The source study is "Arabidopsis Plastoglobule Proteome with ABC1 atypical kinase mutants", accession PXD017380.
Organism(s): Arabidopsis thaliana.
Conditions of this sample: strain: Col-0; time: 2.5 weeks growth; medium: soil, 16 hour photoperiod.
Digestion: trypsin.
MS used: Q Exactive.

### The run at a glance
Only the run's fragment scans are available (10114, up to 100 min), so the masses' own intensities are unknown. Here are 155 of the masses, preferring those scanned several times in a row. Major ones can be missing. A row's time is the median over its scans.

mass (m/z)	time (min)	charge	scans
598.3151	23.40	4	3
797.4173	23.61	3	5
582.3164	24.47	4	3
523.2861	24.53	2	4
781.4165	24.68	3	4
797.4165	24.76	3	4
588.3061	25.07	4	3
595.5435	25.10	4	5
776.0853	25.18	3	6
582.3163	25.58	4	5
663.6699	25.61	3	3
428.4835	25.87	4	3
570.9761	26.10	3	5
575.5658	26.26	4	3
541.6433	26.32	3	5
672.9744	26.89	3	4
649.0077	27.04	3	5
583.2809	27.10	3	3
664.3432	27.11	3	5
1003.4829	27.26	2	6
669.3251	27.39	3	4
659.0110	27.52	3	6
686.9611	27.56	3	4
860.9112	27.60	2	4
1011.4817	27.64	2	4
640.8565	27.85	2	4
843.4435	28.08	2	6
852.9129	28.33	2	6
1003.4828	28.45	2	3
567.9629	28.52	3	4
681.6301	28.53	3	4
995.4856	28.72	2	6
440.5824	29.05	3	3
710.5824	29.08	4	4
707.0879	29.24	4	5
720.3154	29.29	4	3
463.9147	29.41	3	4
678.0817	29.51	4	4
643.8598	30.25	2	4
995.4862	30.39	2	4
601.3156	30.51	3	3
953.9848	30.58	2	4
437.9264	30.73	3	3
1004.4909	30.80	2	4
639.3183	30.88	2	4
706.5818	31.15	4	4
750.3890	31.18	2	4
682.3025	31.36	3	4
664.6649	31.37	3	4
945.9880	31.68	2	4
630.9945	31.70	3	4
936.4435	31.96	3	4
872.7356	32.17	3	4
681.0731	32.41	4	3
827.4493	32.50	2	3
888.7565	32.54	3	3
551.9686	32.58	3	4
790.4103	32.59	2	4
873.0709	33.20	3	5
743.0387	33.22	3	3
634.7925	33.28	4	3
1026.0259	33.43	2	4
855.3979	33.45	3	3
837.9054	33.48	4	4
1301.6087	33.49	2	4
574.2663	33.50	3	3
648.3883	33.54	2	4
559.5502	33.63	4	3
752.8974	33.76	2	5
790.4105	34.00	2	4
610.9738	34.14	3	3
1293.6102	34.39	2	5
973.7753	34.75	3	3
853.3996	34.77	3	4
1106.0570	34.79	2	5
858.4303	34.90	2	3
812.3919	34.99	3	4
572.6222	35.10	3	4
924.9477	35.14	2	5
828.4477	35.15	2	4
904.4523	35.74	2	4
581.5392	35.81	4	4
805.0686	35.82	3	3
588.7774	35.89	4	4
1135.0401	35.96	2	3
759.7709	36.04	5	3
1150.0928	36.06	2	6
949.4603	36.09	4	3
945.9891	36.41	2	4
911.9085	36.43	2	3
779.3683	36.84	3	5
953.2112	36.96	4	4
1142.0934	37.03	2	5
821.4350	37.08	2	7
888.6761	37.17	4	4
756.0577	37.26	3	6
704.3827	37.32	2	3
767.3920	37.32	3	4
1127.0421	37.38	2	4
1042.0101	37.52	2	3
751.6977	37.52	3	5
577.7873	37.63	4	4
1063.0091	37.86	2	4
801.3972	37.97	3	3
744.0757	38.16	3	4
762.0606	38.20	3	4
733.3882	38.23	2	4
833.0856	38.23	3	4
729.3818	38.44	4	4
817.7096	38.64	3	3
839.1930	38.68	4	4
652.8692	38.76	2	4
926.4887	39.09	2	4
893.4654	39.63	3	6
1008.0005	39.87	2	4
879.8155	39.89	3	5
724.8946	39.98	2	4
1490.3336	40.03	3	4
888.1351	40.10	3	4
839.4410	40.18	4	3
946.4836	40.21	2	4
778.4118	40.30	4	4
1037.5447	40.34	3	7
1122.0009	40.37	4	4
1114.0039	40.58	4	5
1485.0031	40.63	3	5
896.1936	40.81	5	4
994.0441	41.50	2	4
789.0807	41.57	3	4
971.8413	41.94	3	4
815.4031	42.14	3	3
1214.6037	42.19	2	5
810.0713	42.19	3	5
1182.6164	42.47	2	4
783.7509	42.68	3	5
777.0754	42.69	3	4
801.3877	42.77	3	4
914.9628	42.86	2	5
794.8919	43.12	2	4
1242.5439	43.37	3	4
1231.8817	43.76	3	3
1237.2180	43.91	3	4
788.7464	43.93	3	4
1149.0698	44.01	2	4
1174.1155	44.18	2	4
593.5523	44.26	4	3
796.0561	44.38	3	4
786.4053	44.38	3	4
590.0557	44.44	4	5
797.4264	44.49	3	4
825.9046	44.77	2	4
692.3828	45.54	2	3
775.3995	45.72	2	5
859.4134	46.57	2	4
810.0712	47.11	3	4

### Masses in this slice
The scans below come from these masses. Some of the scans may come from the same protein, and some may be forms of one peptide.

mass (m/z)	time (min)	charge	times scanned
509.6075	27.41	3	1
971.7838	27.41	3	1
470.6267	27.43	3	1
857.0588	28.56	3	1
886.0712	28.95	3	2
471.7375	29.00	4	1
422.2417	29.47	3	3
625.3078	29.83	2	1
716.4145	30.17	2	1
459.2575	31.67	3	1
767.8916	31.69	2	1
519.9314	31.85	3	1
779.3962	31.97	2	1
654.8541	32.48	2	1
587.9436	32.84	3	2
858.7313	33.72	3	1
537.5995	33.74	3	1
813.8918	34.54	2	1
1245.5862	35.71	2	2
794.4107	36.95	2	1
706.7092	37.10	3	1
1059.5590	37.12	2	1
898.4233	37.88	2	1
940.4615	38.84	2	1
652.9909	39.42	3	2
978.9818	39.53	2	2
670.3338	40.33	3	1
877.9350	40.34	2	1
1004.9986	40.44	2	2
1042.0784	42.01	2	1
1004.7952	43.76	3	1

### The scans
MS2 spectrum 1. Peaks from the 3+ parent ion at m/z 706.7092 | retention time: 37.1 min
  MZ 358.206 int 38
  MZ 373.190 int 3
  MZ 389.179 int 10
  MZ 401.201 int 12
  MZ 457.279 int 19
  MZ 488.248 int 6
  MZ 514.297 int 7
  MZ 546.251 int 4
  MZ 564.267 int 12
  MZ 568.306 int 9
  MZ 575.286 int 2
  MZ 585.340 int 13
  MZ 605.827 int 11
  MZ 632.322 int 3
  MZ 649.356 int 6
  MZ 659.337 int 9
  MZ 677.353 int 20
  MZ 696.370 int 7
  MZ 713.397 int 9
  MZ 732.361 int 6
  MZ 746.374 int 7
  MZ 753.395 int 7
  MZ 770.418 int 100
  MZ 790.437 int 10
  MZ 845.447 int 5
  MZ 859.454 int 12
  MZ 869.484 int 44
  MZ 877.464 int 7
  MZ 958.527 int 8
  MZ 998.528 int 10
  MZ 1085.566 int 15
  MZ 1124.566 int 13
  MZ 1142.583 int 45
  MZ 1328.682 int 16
Likeliest peptide: YLTGEIISVGSEVGQQVGPGK
Chance of being right: 99%
From: 10 kDa chaperonin 2, chloroplastic (CPN10-2, O80504)
Identified fragments: 358.206 y4+, 457.279 y5+, 546.251 b5-H2O+, 564.267 b5+, 568.306 y6-NH3+, 585.340 y6+, 649.356 a6+, 659.337 b6-H2O+, 677.353 b6+, 696.370 y7-NH3+, 713.397 y7+, 753.395 y8-NH3+, 770.418 y8+, 790.437 b7+, 859.454 b8-H2O+, 869.484 y9+, 877.464 b8+, 958.527 b9-H2O+, 998.528 y10+, 1085.566 y11+, 1124.566 y12-H2O+, 1142.583 y12+, 1328.682 y14+

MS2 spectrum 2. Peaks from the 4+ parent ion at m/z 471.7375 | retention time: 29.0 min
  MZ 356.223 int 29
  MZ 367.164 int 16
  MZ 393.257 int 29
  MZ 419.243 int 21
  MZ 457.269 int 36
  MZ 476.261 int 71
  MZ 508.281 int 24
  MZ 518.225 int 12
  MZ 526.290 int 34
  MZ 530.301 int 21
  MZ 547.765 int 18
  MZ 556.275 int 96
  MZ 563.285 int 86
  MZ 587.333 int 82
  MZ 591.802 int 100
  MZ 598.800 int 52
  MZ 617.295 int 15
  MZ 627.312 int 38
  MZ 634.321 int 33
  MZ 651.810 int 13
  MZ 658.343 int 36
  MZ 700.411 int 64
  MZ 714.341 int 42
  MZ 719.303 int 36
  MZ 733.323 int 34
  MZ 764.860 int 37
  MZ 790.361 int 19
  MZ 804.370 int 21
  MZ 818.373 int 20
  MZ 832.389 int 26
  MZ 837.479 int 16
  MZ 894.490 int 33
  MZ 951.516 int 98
Likeliest peptide: IEITC(+57.02)AAC(+71.04)GGHLGHVFK
Chance of being right: 90%
From: Peptide methionine sulfoxide reductase B2, chloroplastic (MSRB2, Q9C5C8)
Identified fragments: 356.223 b3+, 393.257 y3+, 419.243 y7++, 457.269 b4+, 476.261 y9++, 530.301 y4+, 563.285 y10++, 587.333 y5+, 598.800 y11++, 617.295 b5+, 634.321 y12++, 700.411 y6+, 714.341 y13++, 764.860 y14++, 837.479 y7+, 894.490 y8+, 951.516 y9+

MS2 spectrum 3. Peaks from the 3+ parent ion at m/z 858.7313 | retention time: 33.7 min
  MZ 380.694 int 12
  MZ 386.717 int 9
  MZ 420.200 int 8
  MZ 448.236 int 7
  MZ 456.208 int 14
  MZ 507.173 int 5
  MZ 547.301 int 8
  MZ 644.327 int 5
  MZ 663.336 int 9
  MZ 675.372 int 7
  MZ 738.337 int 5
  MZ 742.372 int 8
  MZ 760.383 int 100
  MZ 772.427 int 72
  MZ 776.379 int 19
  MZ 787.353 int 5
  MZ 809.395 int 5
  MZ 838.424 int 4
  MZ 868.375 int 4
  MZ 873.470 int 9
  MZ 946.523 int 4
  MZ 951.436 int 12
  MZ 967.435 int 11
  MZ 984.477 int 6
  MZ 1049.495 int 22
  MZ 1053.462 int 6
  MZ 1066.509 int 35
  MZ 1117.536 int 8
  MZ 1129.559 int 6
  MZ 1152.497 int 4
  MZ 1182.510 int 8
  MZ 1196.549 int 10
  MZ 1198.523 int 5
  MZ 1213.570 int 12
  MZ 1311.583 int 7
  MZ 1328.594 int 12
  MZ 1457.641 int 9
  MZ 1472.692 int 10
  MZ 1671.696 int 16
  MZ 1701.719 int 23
Likeliest peptide: NNAGFPH(+15.99)NVVFDEDEIPSGVDASK
Chance of being right: 20%
Other contenders: NNAGFP(+15.99)HNVVFDEDEIPSGVDASK - 15%
From: Plastocyanin minor isoform, chloroplastic (PETE, P11490), if the peptide is right
Identified fragments, assuming the first: 380.694 y8++, 456.208 int(PSGVD), 507.173 int(FDED), 663.336 y7+, 742.372 y8-H2O+, 760.383 y8+, 868.375 b8+, 873.470 y9+, 967.435 b9+, 1049.495 b10-NH3+, 1066.509 b10+, 1117.536 y11+, 1196.549 b11-NH3+, 1213.570 b11+, 1311.583 b12-NH3+, 1328.594 b12+, 1457.641 b13+, 1701.719 b15+

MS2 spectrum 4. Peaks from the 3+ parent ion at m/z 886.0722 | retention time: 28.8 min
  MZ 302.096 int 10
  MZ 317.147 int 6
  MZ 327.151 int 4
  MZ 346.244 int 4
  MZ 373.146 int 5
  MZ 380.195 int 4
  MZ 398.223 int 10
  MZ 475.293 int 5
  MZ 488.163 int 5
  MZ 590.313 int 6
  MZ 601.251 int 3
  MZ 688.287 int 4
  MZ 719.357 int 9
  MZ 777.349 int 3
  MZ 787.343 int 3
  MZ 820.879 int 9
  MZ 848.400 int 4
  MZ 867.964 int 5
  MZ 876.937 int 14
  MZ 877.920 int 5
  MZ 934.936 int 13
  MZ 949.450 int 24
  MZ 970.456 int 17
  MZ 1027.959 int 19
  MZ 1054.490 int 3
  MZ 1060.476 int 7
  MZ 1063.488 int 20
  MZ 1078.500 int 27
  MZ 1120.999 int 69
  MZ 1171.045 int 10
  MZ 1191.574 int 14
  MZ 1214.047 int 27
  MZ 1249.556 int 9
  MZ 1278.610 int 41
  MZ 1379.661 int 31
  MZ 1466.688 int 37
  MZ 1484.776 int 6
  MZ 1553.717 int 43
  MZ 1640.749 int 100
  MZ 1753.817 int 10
Likeliest peptide: SAASVDADADLSSSTSLETEEDEKAK
Chance of being right: 99%
From: Ferredoxin-thioredoxin reductase subunit A2, chloroplastic (FTRA2, Q8LBP6)
Identified fragments: 302.096 int(DAD), 317.147 b4+, 346.244 y3+, 475.293 y4+, 590.313 y5+, 719.357 y6+, 820.879 y15++, 848.400 y7+, 934.936 y17++, 949.450 y8+, 970.456 y18++, 1027.959 y19++, 1054.490 y20-H2O++, 1060.476 y9-H2O+, 1063.488 y20++, 1078.500 y9+, 1120.999 y21++, 1191.574 y10+, 1214.047 y23++, 1249.556 y24++, 1278.610 y11+, 1379.661 y12+, 1466.688 y13+, 1553.717 y14+, 1640.749 y15+, 1753.817 y16+

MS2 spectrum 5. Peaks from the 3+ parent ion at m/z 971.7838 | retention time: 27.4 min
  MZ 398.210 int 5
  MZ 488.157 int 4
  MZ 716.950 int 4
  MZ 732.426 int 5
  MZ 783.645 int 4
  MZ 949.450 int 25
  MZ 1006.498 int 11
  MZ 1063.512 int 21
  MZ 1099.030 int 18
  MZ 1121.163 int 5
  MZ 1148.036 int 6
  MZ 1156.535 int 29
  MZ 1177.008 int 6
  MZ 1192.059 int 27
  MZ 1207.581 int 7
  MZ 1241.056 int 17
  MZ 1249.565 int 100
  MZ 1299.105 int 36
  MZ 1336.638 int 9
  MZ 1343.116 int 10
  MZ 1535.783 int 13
Relative to scan 4, the neutral mass is about 257.13 Da heavier. Moved by the same mass, divided by the ion's charge: that scan's y4+ to 732.426 (y6+ here), y15++ to 949.450 (y17++ here), y17++ to 1063.512 (y19++ here), y18++ to 1099.030 (y20++ here), y19++ to 1156.535 (y21++ here).
Likeliest peptide: SAASVDADADLSSSTSLETEEDEKAKEK
Chance of being right: 90%
From: Ferredoxin-thioredoxin reductase subunit A2, chloroplastic (FTRA2, Q8LBP6)
Identified fragments: 398.210 b5-H2O+, 732.426 y6+, 949.450 y17++, 1063.512 y19++, 1099.030 y20++, 1148.036 y21-NH3++, 1156.535 y21++, 1192.059 y22++, 1241.056 y23-NH3++, 1249.565 y23++, 1299.105 y24++

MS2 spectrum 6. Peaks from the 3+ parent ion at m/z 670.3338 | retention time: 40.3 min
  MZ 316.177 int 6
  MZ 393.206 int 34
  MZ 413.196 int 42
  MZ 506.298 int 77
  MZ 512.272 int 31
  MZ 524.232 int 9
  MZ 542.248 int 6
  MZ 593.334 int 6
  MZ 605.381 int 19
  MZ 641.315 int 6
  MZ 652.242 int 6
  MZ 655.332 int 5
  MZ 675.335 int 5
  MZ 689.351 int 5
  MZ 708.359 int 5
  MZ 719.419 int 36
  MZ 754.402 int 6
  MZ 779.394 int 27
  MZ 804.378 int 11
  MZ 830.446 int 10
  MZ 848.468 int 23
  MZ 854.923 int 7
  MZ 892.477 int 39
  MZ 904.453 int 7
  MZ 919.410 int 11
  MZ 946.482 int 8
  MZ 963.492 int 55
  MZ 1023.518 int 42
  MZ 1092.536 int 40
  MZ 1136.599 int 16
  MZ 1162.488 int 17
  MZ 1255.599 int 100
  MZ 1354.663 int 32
Likeliest peptide: EIPSDIVYEDENVLAFR
Chance of being right: 99%
From: F28K20.9 protein (F28K20.9, Q9SA09)
Identified fragments: 512.272 int(PSDIV), 524.232 b5-H2O+, 542.248 b5+, 605.381 y5+, 655.332 b6+, 675.335 int(PSDIVY), 719.419 y6+, 754.402 b7+, 830.446 y7-H2O+, 848.468 y7+, 963.492 y8+, 1092.536 y9+, 1255.599 y10+, 1354.663 y11+
Probably mixed in: TTIMLADLADFK, 2+, precursor 669.85. Ions: 593.334 y5+, 708.359 y6+, 779.394 y7+, 892.477 y8+, 1023.518 y9+, 1136.599 y10+

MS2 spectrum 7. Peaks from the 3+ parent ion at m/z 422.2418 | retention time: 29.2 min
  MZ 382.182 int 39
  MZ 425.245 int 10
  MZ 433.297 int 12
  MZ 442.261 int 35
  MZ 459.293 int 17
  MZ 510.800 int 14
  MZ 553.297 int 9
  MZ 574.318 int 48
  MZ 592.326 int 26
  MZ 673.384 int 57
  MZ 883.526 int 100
Likeliest peptide: MIHPIVDQLAK
Chance of being right: 99%
From: Thioredoxin M4, chloroplastic (At3g15360, Q9SEU6)
Identified fragments: 442.261 y8++, 459.293 y4+, 510.800 y9++, 553.297 int(PIVDQ), 574.318 y5+, 592.326 b5+, 673.384 y6+, 883.526 y8+

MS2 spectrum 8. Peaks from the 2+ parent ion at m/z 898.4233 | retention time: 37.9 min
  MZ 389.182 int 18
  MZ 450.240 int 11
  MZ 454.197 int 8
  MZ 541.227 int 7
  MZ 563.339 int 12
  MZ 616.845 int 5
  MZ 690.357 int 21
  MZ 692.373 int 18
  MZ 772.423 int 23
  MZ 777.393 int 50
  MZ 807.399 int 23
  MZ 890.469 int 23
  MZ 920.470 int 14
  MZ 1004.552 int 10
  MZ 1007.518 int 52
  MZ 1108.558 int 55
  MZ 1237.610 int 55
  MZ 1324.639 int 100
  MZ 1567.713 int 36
Likeliest peptide: EVDQSETSLDELFQR
Chance of being right: 99%
From: LYR motif-containing protein At3g19508 (At3g19508, Q1G3M2)
Identified fragments: 450.240 y3+, 454.197 b4-H2O+, 541.227 b5-H2O+, 563.339 y4+, 692.373 y5+, 807.399 y6+, 920.470 y7+, 1007.518 y8+, 1108.558 y9+, 1237.610 y10+, 1324.639 y11+, 1567.713 y13+

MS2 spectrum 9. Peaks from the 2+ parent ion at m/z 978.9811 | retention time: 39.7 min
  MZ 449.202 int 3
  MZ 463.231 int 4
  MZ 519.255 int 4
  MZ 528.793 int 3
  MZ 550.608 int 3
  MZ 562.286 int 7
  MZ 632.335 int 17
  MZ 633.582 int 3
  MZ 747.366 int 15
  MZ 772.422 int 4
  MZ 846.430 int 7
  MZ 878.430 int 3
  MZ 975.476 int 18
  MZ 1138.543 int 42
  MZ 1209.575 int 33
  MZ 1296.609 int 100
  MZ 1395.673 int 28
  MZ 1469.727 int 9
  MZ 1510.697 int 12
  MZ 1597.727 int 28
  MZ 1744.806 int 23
Likeliest peptide: VLFSDVSAYEVDLGTDAR
Chance of being right: 99%
From: 10 kDa chaperonin 2, chloroplastic (CPN10-2, O80504)
Identified fragments: 449.202 int(FSDV), 519.255 y5+, 562.286 b5+, 632.335 y6+, 747.366 y7+, 846.430 y8+, 975.476 y9+, 1138.543 y10+, 1209.575 y11+, 1296.609 y12+, 1395.673 y13+, 1510.697 y14+, 1597.727 y15+, 1744.806 y16+

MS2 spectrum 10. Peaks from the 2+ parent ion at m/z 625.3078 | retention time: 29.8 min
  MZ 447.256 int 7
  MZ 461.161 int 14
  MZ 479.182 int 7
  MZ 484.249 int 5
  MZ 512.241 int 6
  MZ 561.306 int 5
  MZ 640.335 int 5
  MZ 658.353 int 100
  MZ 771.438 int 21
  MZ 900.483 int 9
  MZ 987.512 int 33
Likeliest peptide: DFSEIPNSGGVK
Chance of being right: 99%
From: Peptidyl-prolyl cis-trans isomerase FKBP17-1, chloroplastic (FKBP17-1, O81864)
Identified fragments: 447.256 y5+, 461.161 b4-H2O+, 479.182 b4+, 561.306 y6+, 640.335 y7-H2O+, 658.353 y7+, 771.438 y8+, 900.483 y9+, 987.512 y10+

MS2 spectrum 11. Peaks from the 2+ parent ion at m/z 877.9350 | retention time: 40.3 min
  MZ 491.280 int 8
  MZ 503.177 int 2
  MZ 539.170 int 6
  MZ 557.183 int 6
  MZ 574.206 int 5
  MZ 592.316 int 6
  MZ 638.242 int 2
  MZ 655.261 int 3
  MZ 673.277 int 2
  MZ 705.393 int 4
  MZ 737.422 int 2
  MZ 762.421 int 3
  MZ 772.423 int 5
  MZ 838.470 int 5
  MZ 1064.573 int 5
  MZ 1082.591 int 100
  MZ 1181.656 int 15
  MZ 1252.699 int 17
Likeliest peptide: DSNGEAVPFTFVLGSSK
Chance of being right: 90%
From: Peptidyl-prolyl cis-trans isomerase FKBP17-1, chloroplastic (FKBP17-1, O81864)
Identified fragments: 491.280 y5+, 503.177 b5+, 557.183 b6-NH3+, 574.206 b6+, 592.316 int(PFTFV), 655.261 b7-H2O+, 673.277 b7+, 737.422 y7+, 838.470 y8+, 1064.573 y10-H2O+, 1082.591 y10+, 1181.656 y11+, 1252.699 y12+

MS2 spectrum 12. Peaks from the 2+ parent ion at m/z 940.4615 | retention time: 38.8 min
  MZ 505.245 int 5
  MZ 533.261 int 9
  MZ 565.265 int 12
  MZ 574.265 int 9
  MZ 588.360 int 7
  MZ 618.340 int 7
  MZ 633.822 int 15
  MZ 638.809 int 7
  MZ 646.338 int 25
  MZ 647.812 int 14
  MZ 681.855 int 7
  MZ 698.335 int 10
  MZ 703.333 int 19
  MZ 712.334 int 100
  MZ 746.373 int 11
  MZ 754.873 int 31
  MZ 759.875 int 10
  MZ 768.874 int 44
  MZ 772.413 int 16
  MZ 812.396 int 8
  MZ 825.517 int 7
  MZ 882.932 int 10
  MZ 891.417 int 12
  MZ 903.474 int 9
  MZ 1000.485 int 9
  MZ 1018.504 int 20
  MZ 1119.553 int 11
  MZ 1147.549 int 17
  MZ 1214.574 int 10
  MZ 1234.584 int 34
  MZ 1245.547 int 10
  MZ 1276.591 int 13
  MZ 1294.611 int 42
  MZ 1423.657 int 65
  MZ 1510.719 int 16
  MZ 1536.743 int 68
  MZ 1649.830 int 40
Likeliest peptide: FFTHLKEDEFELIDP
Chance of being right: 99%
From: Ferredoxin-thioredoxin reductase subunit A2, chloroplastic (FTRA2, Q8LBP6)
Identified fragments: 618.340 a5+, 638.809 b10-H2O++, 646.338 b5+, 647.812 b10++, 703.333 b11-H2O++, 712.334 b11++, 759.875 b12-H2O++, 768.874 b12++, 882.932 b14++, 903.474 b7+, 1000.485 b8-H2O+, 1018.504 b8+, 1119.553 a9+, 1147.549 b9+, 1234.584 y10+, 1294.611 b10+, 1423.657 b11+, 1536.743 b12+, 1649.830 b13+

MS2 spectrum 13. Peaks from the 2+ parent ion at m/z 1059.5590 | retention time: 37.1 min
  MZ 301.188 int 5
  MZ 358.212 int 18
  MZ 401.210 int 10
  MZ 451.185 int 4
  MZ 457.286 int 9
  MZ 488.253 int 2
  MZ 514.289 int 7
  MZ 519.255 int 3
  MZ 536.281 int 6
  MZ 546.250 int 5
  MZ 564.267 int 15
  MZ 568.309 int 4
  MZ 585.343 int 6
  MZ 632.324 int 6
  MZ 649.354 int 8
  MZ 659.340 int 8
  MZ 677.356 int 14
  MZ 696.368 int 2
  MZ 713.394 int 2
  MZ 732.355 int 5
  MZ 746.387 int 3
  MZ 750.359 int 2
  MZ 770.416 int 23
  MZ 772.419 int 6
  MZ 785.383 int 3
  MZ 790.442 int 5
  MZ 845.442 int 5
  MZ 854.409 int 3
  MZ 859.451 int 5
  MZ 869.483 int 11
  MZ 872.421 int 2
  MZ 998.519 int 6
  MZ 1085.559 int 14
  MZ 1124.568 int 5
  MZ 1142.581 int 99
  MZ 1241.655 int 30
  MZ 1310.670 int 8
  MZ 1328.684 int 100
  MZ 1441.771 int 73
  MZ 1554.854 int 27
Same neutral mass as scan 1, in a different charge state and at about the same time. The peaks in common include scan 1's y6+, y7+, y8+, y9+, y10+, y11+, y12+ and y14+.
Likeliest peptide: YLTGEIISVGSEVGQQVGPGK
Chance of being right: 99%
From: 10 kDa chaperonin 2, chloroplastic (CPN10-2, O80504)
Identified fragments: 301.188 y3+, 358.212 y4+, 457.286 y5+, 546.250 b5-H2O+, 564.267 b5+, 568.309 y6-NH3+, 585.343 y6+, 649.354 a6+, 659.340 b6-H2O+, 677.356 b6+, 696.368 y7-NH3+, 713.394 y7+, 770.416 y8+, 772.419 b7-H2O+, 790.442 b7+, 859.451 b8-H2O+, 869.483 y9+, 998.519 y10+, 1085.559 y11+, 1124.568 y12-H2O+, 1142.581 y12+, 1241.655 y13+, 1310.670 y14-H2O+, 1328.684 y14+, 1441.771 y15+, 1554.854 y16+

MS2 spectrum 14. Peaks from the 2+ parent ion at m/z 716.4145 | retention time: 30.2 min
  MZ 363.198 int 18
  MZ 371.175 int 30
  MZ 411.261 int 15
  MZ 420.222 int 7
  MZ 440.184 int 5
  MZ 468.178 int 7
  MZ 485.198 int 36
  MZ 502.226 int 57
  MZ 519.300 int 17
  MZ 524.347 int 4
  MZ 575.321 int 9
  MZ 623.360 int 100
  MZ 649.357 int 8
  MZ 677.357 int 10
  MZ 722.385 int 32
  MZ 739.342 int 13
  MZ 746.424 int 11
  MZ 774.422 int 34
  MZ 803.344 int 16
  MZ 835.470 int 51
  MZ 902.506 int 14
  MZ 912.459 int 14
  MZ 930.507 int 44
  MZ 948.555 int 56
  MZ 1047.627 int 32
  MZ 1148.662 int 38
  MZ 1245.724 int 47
Likeliest peptide: SVPTVIIFK(+57.02)GGEK
Chance of being right: 55%
Other contenders: SVPTVIIFKGGE(+57.02)K - 10%
From: Thioredoxin M4, chloroplastic (At3g15360, Q9SEU6), if the peptide is right
Identified fragments, assuming the first: 411.261 int(PTVI), 524.347 int(PTVII), 575.321 y5+, 623.360 y11++, 722.385 y6+, 835.470 y7+, 948.555 y8+, 1047.627 y9+, 1148.662 y10+, 1245.724 y11+

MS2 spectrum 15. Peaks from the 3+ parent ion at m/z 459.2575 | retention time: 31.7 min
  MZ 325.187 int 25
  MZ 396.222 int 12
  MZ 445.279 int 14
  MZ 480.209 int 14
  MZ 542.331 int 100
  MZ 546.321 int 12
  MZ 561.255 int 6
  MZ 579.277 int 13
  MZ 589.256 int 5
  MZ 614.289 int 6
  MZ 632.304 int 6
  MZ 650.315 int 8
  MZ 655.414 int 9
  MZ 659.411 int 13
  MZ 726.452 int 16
Likeliest peptide: STYQVAALPLNAK
Chance of being right: 99%
From: Reactive Intermediate Deaminase A, chloroplastic (RIDA, Q94JQ4)
Identified fragments: 325.187 int(PLN), 396.222 int(PLNA), 445.279 y4+, 480.209 b4+, 542.331 y5+, 579.277 b5+, 632.304 b6-H2O+, 650.315 b6+, 655.414 y6+, 726.452 y7+

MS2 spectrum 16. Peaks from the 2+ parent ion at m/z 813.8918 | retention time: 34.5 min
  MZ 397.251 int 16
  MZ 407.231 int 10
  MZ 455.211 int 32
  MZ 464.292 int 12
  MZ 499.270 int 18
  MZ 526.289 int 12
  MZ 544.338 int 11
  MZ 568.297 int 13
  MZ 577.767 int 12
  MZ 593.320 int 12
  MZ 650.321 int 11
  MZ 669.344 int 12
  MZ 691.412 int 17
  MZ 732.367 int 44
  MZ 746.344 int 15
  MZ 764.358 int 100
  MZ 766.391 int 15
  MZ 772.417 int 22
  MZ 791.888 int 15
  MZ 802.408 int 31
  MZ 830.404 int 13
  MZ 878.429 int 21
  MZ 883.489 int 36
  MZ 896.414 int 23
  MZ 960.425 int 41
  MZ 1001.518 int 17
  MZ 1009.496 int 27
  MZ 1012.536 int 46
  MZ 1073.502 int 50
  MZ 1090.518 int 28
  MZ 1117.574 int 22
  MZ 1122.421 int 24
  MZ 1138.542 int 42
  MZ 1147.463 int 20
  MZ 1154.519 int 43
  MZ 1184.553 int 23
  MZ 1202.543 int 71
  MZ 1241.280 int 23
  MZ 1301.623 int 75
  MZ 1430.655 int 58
Likeliest peptide: VPEVELM(+31.99)GM(+15.99)EGFIK
Chance of being right: 90%
From: Ferredoxin-thioredoxin reductase subunit A2, chloroplastic (FTRA2, Q8LBP6)
Identified fragments: 407.231 b4-H2O+, 455.211 int(PEVE), 464.292 y4+, 568.297 int(PEVEL), 593.320 y5+, 764.358 y13++, 802.408 a7+, 830.404 b7+, 896.414 y8-CH4SO+, 960.425 y8+, 1073.502 y9+, 1138.542 y10-CH4SO+, 1184.553 y10-H2O+, 1202.543 y10+, 1301.623 y11+, 1430.655 y12+

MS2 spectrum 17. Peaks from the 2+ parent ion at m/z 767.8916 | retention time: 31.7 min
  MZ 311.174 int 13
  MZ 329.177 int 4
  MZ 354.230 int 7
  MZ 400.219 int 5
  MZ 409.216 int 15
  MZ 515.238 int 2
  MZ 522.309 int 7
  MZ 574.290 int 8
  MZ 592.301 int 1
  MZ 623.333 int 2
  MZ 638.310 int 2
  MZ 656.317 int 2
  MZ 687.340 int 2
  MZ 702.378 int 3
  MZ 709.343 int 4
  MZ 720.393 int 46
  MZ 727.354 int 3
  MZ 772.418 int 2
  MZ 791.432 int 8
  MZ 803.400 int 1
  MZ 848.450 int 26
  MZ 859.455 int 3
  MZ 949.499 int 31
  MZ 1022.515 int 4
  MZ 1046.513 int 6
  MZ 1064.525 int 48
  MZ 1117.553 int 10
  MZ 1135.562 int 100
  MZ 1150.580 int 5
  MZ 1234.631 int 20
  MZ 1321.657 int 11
Likeliest peptide: AAASVADTGAPTIFDK
Chance of being right: 99%
From: F28K20.9 protein (F28K20.9, Q9SA09)
Identified fragments: 400.219 b5+, 574.290 int(PTIFD), 702.378 y6-H2O+, 720.393 y6+, 791.432 y7+, 848.450 y8+, 949.499 y9+, 1046.513 y10-H2O+, 1064.525 y10+, 1117.553 y11-H2O+, 1135.562 y11+, 1234.631 y12+, 1321.657 y13+

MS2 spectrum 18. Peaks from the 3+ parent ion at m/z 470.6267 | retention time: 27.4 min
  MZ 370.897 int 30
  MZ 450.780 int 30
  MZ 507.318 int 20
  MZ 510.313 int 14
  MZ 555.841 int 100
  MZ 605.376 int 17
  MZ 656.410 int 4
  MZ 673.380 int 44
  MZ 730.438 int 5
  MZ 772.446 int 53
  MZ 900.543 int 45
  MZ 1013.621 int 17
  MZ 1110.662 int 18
Likeliest peptide: VTVPLKVYHVVR
Chance of being right: 99%
From: Ferredoxin-thioredoxin reductase subunit A2, chloroplastic (FTRA2, Q8LBP6)
Identified fragments: 370.897 y9+++, 450.780 b8++, 507.318 y8++, 510.313 y4+, 555.841 y9++, 605.376 y10++, 673.380 y5+, 772.446 y6+, 900.543 b8+, 1013.621 y8+, 1110.662 y9+

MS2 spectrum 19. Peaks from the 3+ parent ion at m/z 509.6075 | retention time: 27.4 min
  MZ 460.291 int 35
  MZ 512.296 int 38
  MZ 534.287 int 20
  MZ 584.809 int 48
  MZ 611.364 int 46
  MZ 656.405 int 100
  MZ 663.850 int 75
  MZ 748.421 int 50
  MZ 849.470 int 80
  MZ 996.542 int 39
Likeliest peptide: ISSATAFTHVLHSR
Chance of being right: 99%
From: Stress-response A/B barrel domain-containing protein UP3 (UP3, Q9SIP1)
Identified fragments: 512.296 y4+, 534.287 y9++, 584.809 y10++, 611.364 y5+, 663.850 y12++, 748.421 y6+, 849.470 y7+, 996.542 y8+

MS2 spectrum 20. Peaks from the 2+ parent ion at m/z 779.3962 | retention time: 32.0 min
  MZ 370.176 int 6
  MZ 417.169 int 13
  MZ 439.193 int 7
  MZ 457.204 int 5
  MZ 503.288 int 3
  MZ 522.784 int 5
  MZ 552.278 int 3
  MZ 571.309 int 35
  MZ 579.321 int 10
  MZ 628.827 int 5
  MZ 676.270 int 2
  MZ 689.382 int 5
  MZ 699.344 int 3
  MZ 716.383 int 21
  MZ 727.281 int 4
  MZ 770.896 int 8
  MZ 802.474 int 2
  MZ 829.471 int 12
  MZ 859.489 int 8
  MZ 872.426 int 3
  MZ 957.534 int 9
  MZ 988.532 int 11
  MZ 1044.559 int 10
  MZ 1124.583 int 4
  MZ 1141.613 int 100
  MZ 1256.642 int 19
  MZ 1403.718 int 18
Likeliest peptide: GPFDPSQIHYIQR
Chance of being right: 99%
From: DUF7734 domain-containing protein (At2g01755, A0A1P8AX61)
Identified fragments: 417.169 b4+, 522.784 y8++, 571.309 y9++, 579.321 y4+, 628.827 y10++, 716.383 y5+, 829.471 y6+, 957.534 y7+, 1044.559 y8+, 1124.583 y9-NH3+, 1141.613 y9+, 1256.642 y10+, 1403.718 y11+

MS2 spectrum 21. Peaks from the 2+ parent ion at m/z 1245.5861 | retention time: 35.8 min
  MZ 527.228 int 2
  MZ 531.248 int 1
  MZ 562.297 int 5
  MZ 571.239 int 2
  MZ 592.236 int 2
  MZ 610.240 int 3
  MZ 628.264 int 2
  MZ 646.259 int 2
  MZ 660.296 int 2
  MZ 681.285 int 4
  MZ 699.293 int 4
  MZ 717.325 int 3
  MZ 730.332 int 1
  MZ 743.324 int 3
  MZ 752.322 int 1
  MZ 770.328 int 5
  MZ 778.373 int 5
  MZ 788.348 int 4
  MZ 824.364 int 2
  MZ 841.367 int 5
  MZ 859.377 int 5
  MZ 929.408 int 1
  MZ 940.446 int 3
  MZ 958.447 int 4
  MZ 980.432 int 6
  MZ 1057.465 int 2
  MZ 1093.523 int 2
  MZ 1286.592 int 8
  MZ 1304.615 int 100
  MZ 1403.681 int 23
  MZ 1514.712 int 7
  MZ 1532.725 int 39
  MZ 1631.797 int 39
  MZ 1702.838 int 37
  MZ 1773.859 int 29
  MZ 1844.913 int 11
Likeliest peptide: EAQDTTAAAVEVPNLSDSEWQTK
Chance of being right: 99%
From: Thioredoxin M4, chloroplastic (At3g15360, Q9SEU6)
Identified fragments: 562.297 y4+, 628.264 b6-H2O+, 646.259 b6+, 699.293 b7-H2O+, 770.328 b8-H2O+, 778.373 y6+, 788.348 b8+, 841.367 b9-H2O+, 859.377 b9+, 940.446 b10-H2O+, 958.447 b10+, 980.432 y8+, 1093.523 y9+, 1286.592 y11-H2O+, 1304.615 y11+, 1403.681 y12+, 1514.712 y13-H2O+, 1532.725 y13+, 1631.797 y14+, 1702.838 y15+, 1773.859 y16+, 1844.913 y17+

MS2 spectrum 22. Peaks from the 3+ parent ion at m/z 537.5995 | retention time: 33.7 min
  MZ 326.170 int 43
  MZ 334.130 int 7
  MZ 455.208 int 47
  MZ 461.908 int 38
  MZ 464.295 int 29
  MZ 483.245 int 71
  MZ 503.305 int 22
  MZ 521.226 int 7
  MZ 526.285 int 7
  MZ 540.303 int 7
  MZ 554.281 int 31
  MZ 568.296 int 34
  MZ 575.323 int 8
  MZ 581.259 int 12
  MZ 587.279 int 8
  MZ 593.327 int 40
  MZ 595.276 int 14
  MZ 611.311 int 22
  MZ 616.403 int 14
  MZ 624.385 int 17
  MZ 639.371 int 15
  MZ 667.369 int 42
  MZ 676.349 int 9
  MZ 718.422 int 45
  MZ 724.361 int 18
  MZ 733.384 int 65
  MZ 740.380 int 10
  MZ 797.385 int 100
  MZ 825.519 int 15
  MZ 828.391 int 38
Likeliest peptide: VPEVELM(+15.99)GM(+15.99)EGFIK
Chance of being right: 90%
From: Ferredoxin-thioredoxin reductase subunit A2, chloroplastic (FTRA2, Q8LBP6)
Identified fragments: 326.170 b3+, 526.285 a5+, 554.281 b5+, 568.296 int(PEVEL), 575.323 y5-H2O+, 593.327 y5+, 639.371 a6+, 667.369 b6+, 733.384 y7-CH4SO+, 797.385 y7+

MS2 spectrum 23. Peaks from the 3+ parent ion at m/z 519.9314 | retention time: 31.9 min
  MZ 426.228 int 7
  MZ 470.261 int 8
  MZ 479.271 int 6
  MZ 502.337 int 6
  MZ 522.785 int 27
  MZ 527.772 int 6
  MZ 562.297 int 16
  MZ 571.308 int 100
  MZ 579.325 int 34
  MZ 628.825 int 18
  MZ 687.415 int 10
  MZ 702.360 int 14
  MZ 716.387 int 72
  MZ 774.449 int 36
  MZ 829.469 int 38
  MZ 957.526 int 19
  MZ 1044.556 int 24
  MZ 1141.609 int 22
Same neutral mass as scan 20, in a different charge state and at about the same time. The peaks in common include scan 20's y5+, y6+, y7+, y8+, y8++, y9+, y9++ and y10++.
Likeliest peptide: GPFDPSQIHYIQR
Chance of being right: 99%
From: DUF7734 domain-containing protein (At2g01755, A0A1P8AX61)
Identified fragments: 479.271 y7++, 522.785 y8++, 562.297 y4-NH3+, 571.308 y9++, 579.325 y4+, 628.825 y10++, 702.360 y11++, 716.387 y5+, 829.469 y6+, 957.526 y7+, 1044.556 y8+, 1141.609 y9+

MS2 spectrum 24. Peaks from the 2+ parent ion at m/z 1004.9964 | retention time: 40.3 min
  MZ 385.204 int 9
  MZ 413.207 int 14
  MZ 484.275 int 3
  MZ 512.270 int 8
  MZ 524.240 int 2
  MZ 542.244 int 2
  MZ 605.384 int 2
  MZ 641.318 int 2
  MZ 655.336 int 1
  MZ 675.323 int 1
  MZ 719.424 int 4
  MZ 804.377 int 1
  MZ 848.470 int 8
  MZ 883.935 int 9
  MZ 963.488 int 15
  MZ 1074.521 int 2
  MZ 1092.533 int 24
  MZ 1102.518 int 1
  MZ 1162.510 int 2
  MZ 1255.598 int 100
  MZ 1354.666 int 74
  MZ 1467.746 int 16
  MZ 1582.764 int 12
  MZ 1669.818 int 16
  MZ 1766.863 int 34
The same neutral mass as scan 6, in a different charge state and at about the same time. Recurring here: scan 6's b6+, y5+, y6+, y7+, y8+, y9+, y10+ and y11+.
Likeliest peptide: EIPSDIVYEDENVLAFR
Chance of being right: 99%
From: F28K20.9 protein (F28K20.9, Q9SA09)
Identified fragments: 413.207 int(IPSD), 512.270 int(PSDIV), 524.240 b5-H2O+, 542.244 b5+, 605.384 y5+, 655.336 b6+, 719.424 y6+, 848.470 y7+, 883.935 y15++, 963.488 y8+, 1074.521 y9-H2O+, 1092.533 y9+, 1255.598 y10+, 1354.666 y11+, 1467.746 y12+, 1582.764 y13+, 1669.818 y14+, 1766.863 y15+

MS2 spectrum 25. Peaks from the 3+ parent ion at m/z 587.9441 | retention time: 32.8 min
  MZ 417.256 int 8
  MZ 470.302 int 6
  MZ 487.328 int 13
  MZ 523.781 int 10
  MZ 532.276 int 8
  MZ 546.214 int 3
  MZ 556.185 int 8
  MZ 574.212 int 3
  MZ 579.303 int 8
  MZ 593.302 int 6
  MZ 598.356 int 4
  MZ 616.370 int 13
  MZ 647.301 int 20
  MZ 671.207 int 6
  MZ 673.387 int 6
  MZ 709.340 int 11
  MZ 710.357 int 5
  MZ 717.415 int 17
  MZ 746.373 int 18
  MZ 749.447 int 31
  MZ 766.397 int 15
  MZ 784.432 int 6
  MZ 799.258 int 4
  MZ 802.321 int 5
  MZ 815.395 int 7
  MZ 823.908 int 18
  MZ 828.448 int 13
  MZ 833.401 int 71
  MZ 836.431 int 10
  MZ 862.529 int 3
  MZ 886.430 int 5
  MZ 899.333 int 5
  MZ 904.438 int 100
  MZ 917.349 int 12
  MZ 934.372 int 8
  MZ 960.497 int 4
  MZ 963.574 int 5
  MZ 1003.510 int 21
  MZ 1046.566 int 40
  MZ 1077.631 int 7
Likeliest peptide: FVSESVEDQTEQVLK with an aluminium ion in place of three protons (+23.958 Da) (unlocalised)
Chance of being right: 40%
From: Reactive Intermediate Deaminase A, chloroplastic (RIDA, Q94JQ4), if the peptide is right
Identified fragments: 470.302 y4-NH3+, 487.328 y4+, 546.214 a5+, 574.212 b5+, 598.356 y5-H2O+, 616.370 y5+, 717.415 y6+, 802.321 b7+, 828.448 y7-NH3+, 899.333 b8-H2O+, 917.349 b8+, 960.497 y8+

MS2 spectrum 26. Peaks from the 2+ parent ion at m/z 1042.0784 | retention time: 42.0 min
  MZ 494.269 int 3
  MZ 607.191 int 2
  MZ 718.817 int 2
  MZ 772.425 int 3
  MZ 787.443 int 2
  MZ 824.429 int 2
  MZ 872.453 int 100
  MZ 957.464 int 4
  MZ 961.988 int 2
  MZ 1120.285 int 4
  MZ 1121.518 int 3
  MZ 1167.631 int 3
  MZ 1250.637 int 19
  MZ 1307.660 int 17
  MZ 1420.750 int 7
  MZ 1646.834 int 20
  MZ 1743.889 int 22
Likeliest peptide: IIIPPELGPPVGPSTFFSSK
Chance of being right: 90%
From: Peptidyl-prolyl cis-trans isomerase FKBP20-2, chloroplastic (FKBP20-2, Q0WRJ7)
Identified fragments: 872.453 y17++, 957.464 y9+, 1250.637 y12+, 1307.660 y13+, 1420.750 y14+, 1646.834 y16+, 1743.889 y17+

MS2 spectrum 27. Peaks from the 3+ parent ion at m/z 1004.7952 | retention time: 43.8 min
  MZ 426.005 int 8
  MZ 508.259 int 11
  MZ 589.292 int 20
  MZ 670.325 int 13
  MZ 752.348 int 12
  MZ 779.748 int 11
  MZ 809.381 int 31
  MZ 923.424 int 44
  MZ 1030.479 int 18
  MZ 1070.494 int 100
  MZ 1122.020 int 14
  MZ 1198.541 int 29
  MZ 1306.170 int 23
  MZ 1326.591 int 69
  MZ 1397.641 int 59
Likeliest peptide: GFGFVTM(+15.99)SSVSEVEAAAQQFNGYELDGR
Chance of being right: 90%
From: RNA-binding protein CP29B, chloroplastic (CP29B, Q9ZUU4)
Identified fragments: 508.259 b5+, 589.292 y5+, 752.348 y6+, 809.381 y7+, 923.424 y8+, 1070.494 y9+, 1198.541 y10+, 1326.591 y11+, 1397.641 y12+

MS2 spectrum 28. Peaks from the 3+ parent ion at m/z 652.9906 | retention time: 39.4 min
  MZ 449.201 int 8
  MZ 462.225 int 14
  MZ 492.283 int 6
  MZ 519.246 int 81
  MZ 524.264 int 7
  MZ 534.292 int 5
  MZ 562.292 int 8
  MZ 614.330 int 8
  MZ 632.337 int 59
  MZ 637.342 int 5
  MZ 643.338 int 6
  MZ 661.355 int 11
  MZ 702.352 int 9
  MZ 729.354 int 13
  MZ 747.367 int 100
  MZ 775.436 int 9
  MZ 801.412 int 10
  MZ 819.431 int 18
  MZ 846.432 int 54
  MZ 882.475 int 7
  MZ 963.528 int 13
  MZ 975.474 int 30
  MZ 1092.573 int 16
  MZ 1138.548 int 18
The same neutral mass as scan 9, in a different charge state and at about the same time. Recurring here: that scan's b5+, y5+, y6+, y7+, y8+, y9+ and y10+.
Likeliest peptide: VLFSDVSAYEVDLGTDAR
Chance of being right: 99%
From: 10 kDa chaperonin 2, chloroplastic (CPN10-2, O80504)
Identified fragments: 449.201 int(FSDV), 462.225 y4+, 519.246 y5+, 534.292 a5+, 562.292 b5+, 614.330 y6-H2O+, 632.337 y6+, 643.338 b6-H2O+, 661.355 b6+, 729.354 y7-H2O+, 747.367 y7+, 801.412 b8-H2O+, 819.431 b8+, 846.432 y8+, 975.474 y9+, 1138.548 y10+

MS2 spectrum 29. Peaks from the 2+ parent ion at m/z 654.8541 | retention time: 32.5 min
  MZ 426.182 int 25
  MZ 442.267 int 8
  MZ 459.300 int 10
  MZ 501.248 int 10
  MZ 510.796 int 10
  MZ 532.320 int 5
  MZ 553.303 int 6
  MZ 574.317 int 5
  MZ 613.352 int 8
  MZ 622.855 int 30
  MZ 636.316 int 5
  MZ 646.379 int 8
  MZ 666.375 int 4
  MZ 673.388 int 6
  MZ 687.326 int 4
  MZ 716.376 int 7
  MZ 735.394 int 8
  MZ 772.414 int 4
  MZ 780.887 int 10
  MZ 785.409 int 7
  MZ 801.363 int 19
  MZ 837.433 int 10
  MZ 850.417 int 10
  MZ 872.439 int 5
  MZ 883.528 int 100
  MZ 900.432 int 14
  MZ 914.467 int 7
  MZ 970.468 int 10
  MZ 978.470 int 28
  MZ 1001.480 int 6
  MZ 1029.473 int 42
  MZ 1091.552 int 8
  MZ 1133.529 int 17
Compared with scan 7, this peptide measures about 43.99 Da heavier. Recurring here: that scan's y4+, y5+, y6+, y8+, y8++ and y9++. Moved by the same mass: that scan's b5+ to 636.316.
Likeliest peptide: (+27.99)-M(+15.99)IHPIVDQLAK
Chance of being right: 80%
From: Thioredoxin M4, chloroplastic (At3g15360, Q9SEU6), if the peptide is right
Identified fragments: 426.182 b3+, 442.267 y8++, 459.300 y4+, 510.796 y9++, 574.317 y5+, 622.855 prec-CH4SO++, 636.316 b5+, 673.388 y6+, 735.394 b6+, 850.417 b7+, 883.528 y8+, 978.470 b8+, 1091.552 b9+

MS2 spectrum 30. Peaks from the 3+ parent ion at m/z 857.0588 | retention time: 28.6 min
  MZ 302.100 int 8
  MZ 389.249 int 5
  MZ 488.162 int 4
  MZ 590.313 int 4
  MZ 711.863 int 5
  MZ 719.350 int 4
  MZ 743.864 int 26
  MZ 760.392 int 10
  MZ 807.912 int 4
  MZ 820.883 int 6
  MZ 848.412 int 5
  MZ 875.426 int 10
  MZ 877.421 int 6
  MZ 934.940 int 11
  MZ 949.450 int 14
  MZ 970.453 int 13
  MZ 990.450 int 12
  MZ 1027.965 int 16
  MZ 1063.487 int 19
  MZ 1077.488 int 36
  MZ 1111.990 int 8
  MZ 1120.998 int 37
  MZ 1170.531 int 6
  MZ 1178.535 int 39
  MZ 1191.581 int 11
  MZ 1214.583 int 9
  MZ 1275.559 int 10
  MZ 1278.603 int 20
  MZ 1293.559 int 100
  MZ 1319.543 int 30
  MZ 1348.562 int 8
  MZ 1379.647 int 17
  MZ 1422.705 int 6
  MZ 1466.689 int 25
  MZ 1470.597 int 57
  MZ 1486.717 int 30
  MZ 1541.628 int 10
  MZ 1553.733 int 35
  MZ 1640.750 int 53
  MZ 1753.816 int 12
Relative to scan 4, this peptide measures about 87.04 Da lighter. Shared peaks include that scan's y15+, y15++, y16+, y17++, y18++, y19++, y20++ and y21++. Shifted by that mass, divided by the ion's charge: that scan's y23++ to 1170.531 (y22++ here).
Likeliest peptide: AASVDADADLSSSTSLETEEDEKAK
Chance of being right: 99%
From: Ferredoxin-thioredoxin reductase subunit A2, chloroplastic (FTRA2, Q8LBP6)
Identified fragments: 302.100 int(DAD), 590.313 y5+, 719.350 y6+, 820.883 y15++, 848.412 y7+, 877.421 y16++, 934.940 y17++, 949.450 y8+, 970.453 y18++, 1027.965 y19++, 1063.487 y20++, 1111.990 y21-H2O++, 1120.998 y21++, 1170.531 y22++, 1191.581 y10+, 1278.603 y11+, 1379.647 y12+, 1466.689 y13+, 1553.733 y14+, 1640.750 y15+, 1753.816 y16+

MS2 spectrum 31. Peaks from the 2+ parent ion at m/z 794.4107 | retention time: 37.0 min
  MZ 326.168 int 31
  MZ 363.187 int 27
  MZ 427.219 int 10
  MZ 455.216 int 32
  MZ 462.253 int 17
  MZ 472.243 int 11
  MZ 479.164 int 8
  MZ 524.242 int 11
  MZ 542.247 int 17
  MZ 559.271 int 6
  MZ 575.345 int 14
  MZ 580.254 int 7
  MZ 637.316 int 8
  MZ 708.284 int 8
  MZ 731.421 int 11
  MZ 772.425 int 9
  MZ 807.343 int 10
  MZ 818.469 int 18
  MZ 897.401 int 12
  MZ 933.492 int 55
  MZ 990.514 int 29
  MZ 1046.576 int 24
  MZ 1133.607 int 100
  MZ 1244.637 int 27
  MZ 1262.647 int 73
Likeliest peptide: DPLESIDSGVLVSEK
Chance of being right: 99%
From: Magnesium-chelatase subunit ChlI-1, chloroplastic (CHLI1, P16127)
Identified fragments: 326.168 b3+, 363.187 y3+, 427.219 a4+, 455.216 b4+, 462.253 y4+, 524.242 b5-H2O+, 542.247 b5+, 575.345 y5+, 637.316 b6-H2O+, 731.421 y7+, 818.469 y8+, 933.492 y9+, 1046.576 y10+, 1133.607 y11+, 1244.637 y12-H2O+, 1262.647 y12+

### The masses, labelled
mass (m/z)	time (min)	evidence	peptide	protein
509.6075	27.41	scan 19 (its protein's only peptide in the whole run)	ISSATAFTHVLHSR	UP3 (rests on one peptide)
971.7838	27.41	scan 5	SAASVDADADLSSSTSLETEEDEKAKEK	FTRA2
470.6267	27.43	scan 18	VTVPLKVYHVVR	FTRA2
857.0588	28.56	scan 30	AASVDADADLSSSTSLETEEDEKAK	FTRA2
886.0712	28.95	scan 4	SAASVDADADLSSSTSLETEEDEKAK	FTRA2
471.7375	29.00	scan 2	IEITC(+57.02)AAC(+71.04)GGHLGHVFK	MSRB2
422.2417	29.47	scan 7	MIHPIVDQLAK	At3g15360
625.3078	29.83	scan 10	DFSEIPNSGGVK	FKBP17-1
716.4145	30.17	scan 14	SVPTVIIFK(+57.02)GGEK (uncertain)	At3g15360, if the peptide is right
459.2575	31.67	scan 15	STYQVAALPLNAK	RIDA
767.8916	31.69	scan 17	AAASVADTGAPTIFDK	F28K20.9
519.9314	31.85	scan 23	GPFDPSQIHYIQR	DUF7734 domain-containing protein (A0A1P8AX61)
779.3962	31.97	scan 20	GPFDPSQIHYIQR	DUF7734 domain-containing protein (A0A1P8AX61)
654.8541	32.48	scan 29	(+27.99)-M(+15.99)IHPIVDQLAK (uncertain)	At3g15360, if the peptide is right
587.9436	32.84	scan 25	FVSESVEDQTEQVLK and an aluminium ion in place of three protons (+23.958 Da), position not fixed by the fragments (only a guess)	RIDA, if the peptide is right
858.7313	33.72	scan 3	NNAGFPH(+15.99)NVVFDEDEIPSGVDASK (only a guess)	PETE, if the peptide is right
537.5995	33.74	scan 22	VPEVELM(+15.99)GM(+15.99)EGFIK	FTRA2
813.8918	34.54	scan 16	VPEVELM(+31.99)GM(+15.99)EGFIK	FTRA2
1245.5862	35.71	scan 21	EAQDTTAAAVEVPNLSDSEWQTK	At3g15360
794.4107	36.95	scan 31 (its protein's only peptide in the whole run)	DPLESIDSGVLVSEK	CHLI1 (rests on one peptide)
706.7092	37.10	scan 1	YLTGEIISVGSEVGQQVGPGK	CPN10-2
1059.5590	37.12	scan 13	YLTGEIISVGSEVGQQVGPGK	CPN10-2
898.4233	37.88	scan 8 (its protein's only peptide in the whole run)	EVDQSETSLDELFQR	At3g19508 (rests on one peptide)
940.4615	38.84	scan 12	FFTHLKEDEFELIDP	FTRA2
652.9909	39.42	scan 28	VLFSDVSAYEVDLGTDAR	CPN10-2
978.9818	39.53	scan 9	VLFSDVSAYEVDLGTDAR	CPN10-2
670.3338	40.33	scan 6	EIPSDIVYEDENVLAFR	F28K20.9
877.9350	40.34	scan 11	DSNGEAVPFTFVLGSSK	FKBP17-1
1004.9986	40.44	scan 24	EIPSDIVYEDENVLAFR	F28K20.9
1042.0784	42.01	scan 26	IIIPPELGPPVGPSTFFSSK	FKBP20-2
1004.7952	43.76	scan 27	GFGFVTM(+15.99)SSVSEVEAAAQQFNGYELDGR	CP29B

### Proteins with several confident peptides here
- Scans 1, 9, 13 and 28: 2 peptides of 10 kDa chaperonin 2, chloroplastic (CPN10-2, O80504). These scans cover residues 86-106 and 108-125 of its 139 residues.
- Scans 4, 5, 12, 16, 18, 22 and 30: 6 peptides of Ferredoxin-thioredoxin reductase subunit A2, chloroplastic (FTRA2, Q8LBP6). These scans cover residues 78-105, 112-137 and 170-184 of its 184 residues.
- Scans 6, 17 and 24: 2 peptides of F28K20.9 protein (F28K20.9, Q9SA09). These scans cover residues 65-80 and 85-101 of its 214 residues.
- Scans 7 and 21: 2 peptides of Thioredoxin M4, chloroplastic (At3g15360, Q9SEU6). These scans cover residues 77-99 and 121-131 of its 193 residues. Scans 14 and 29 may belong here too.
- Scans 10 and 11: 2 peptides of Peptidyl-prolyl cis-trans isomerase FKBP17-1, chloroplastic (FKBP17-1, O81864). These scans cover residues 79-90 and 132-148 of its 229 residues.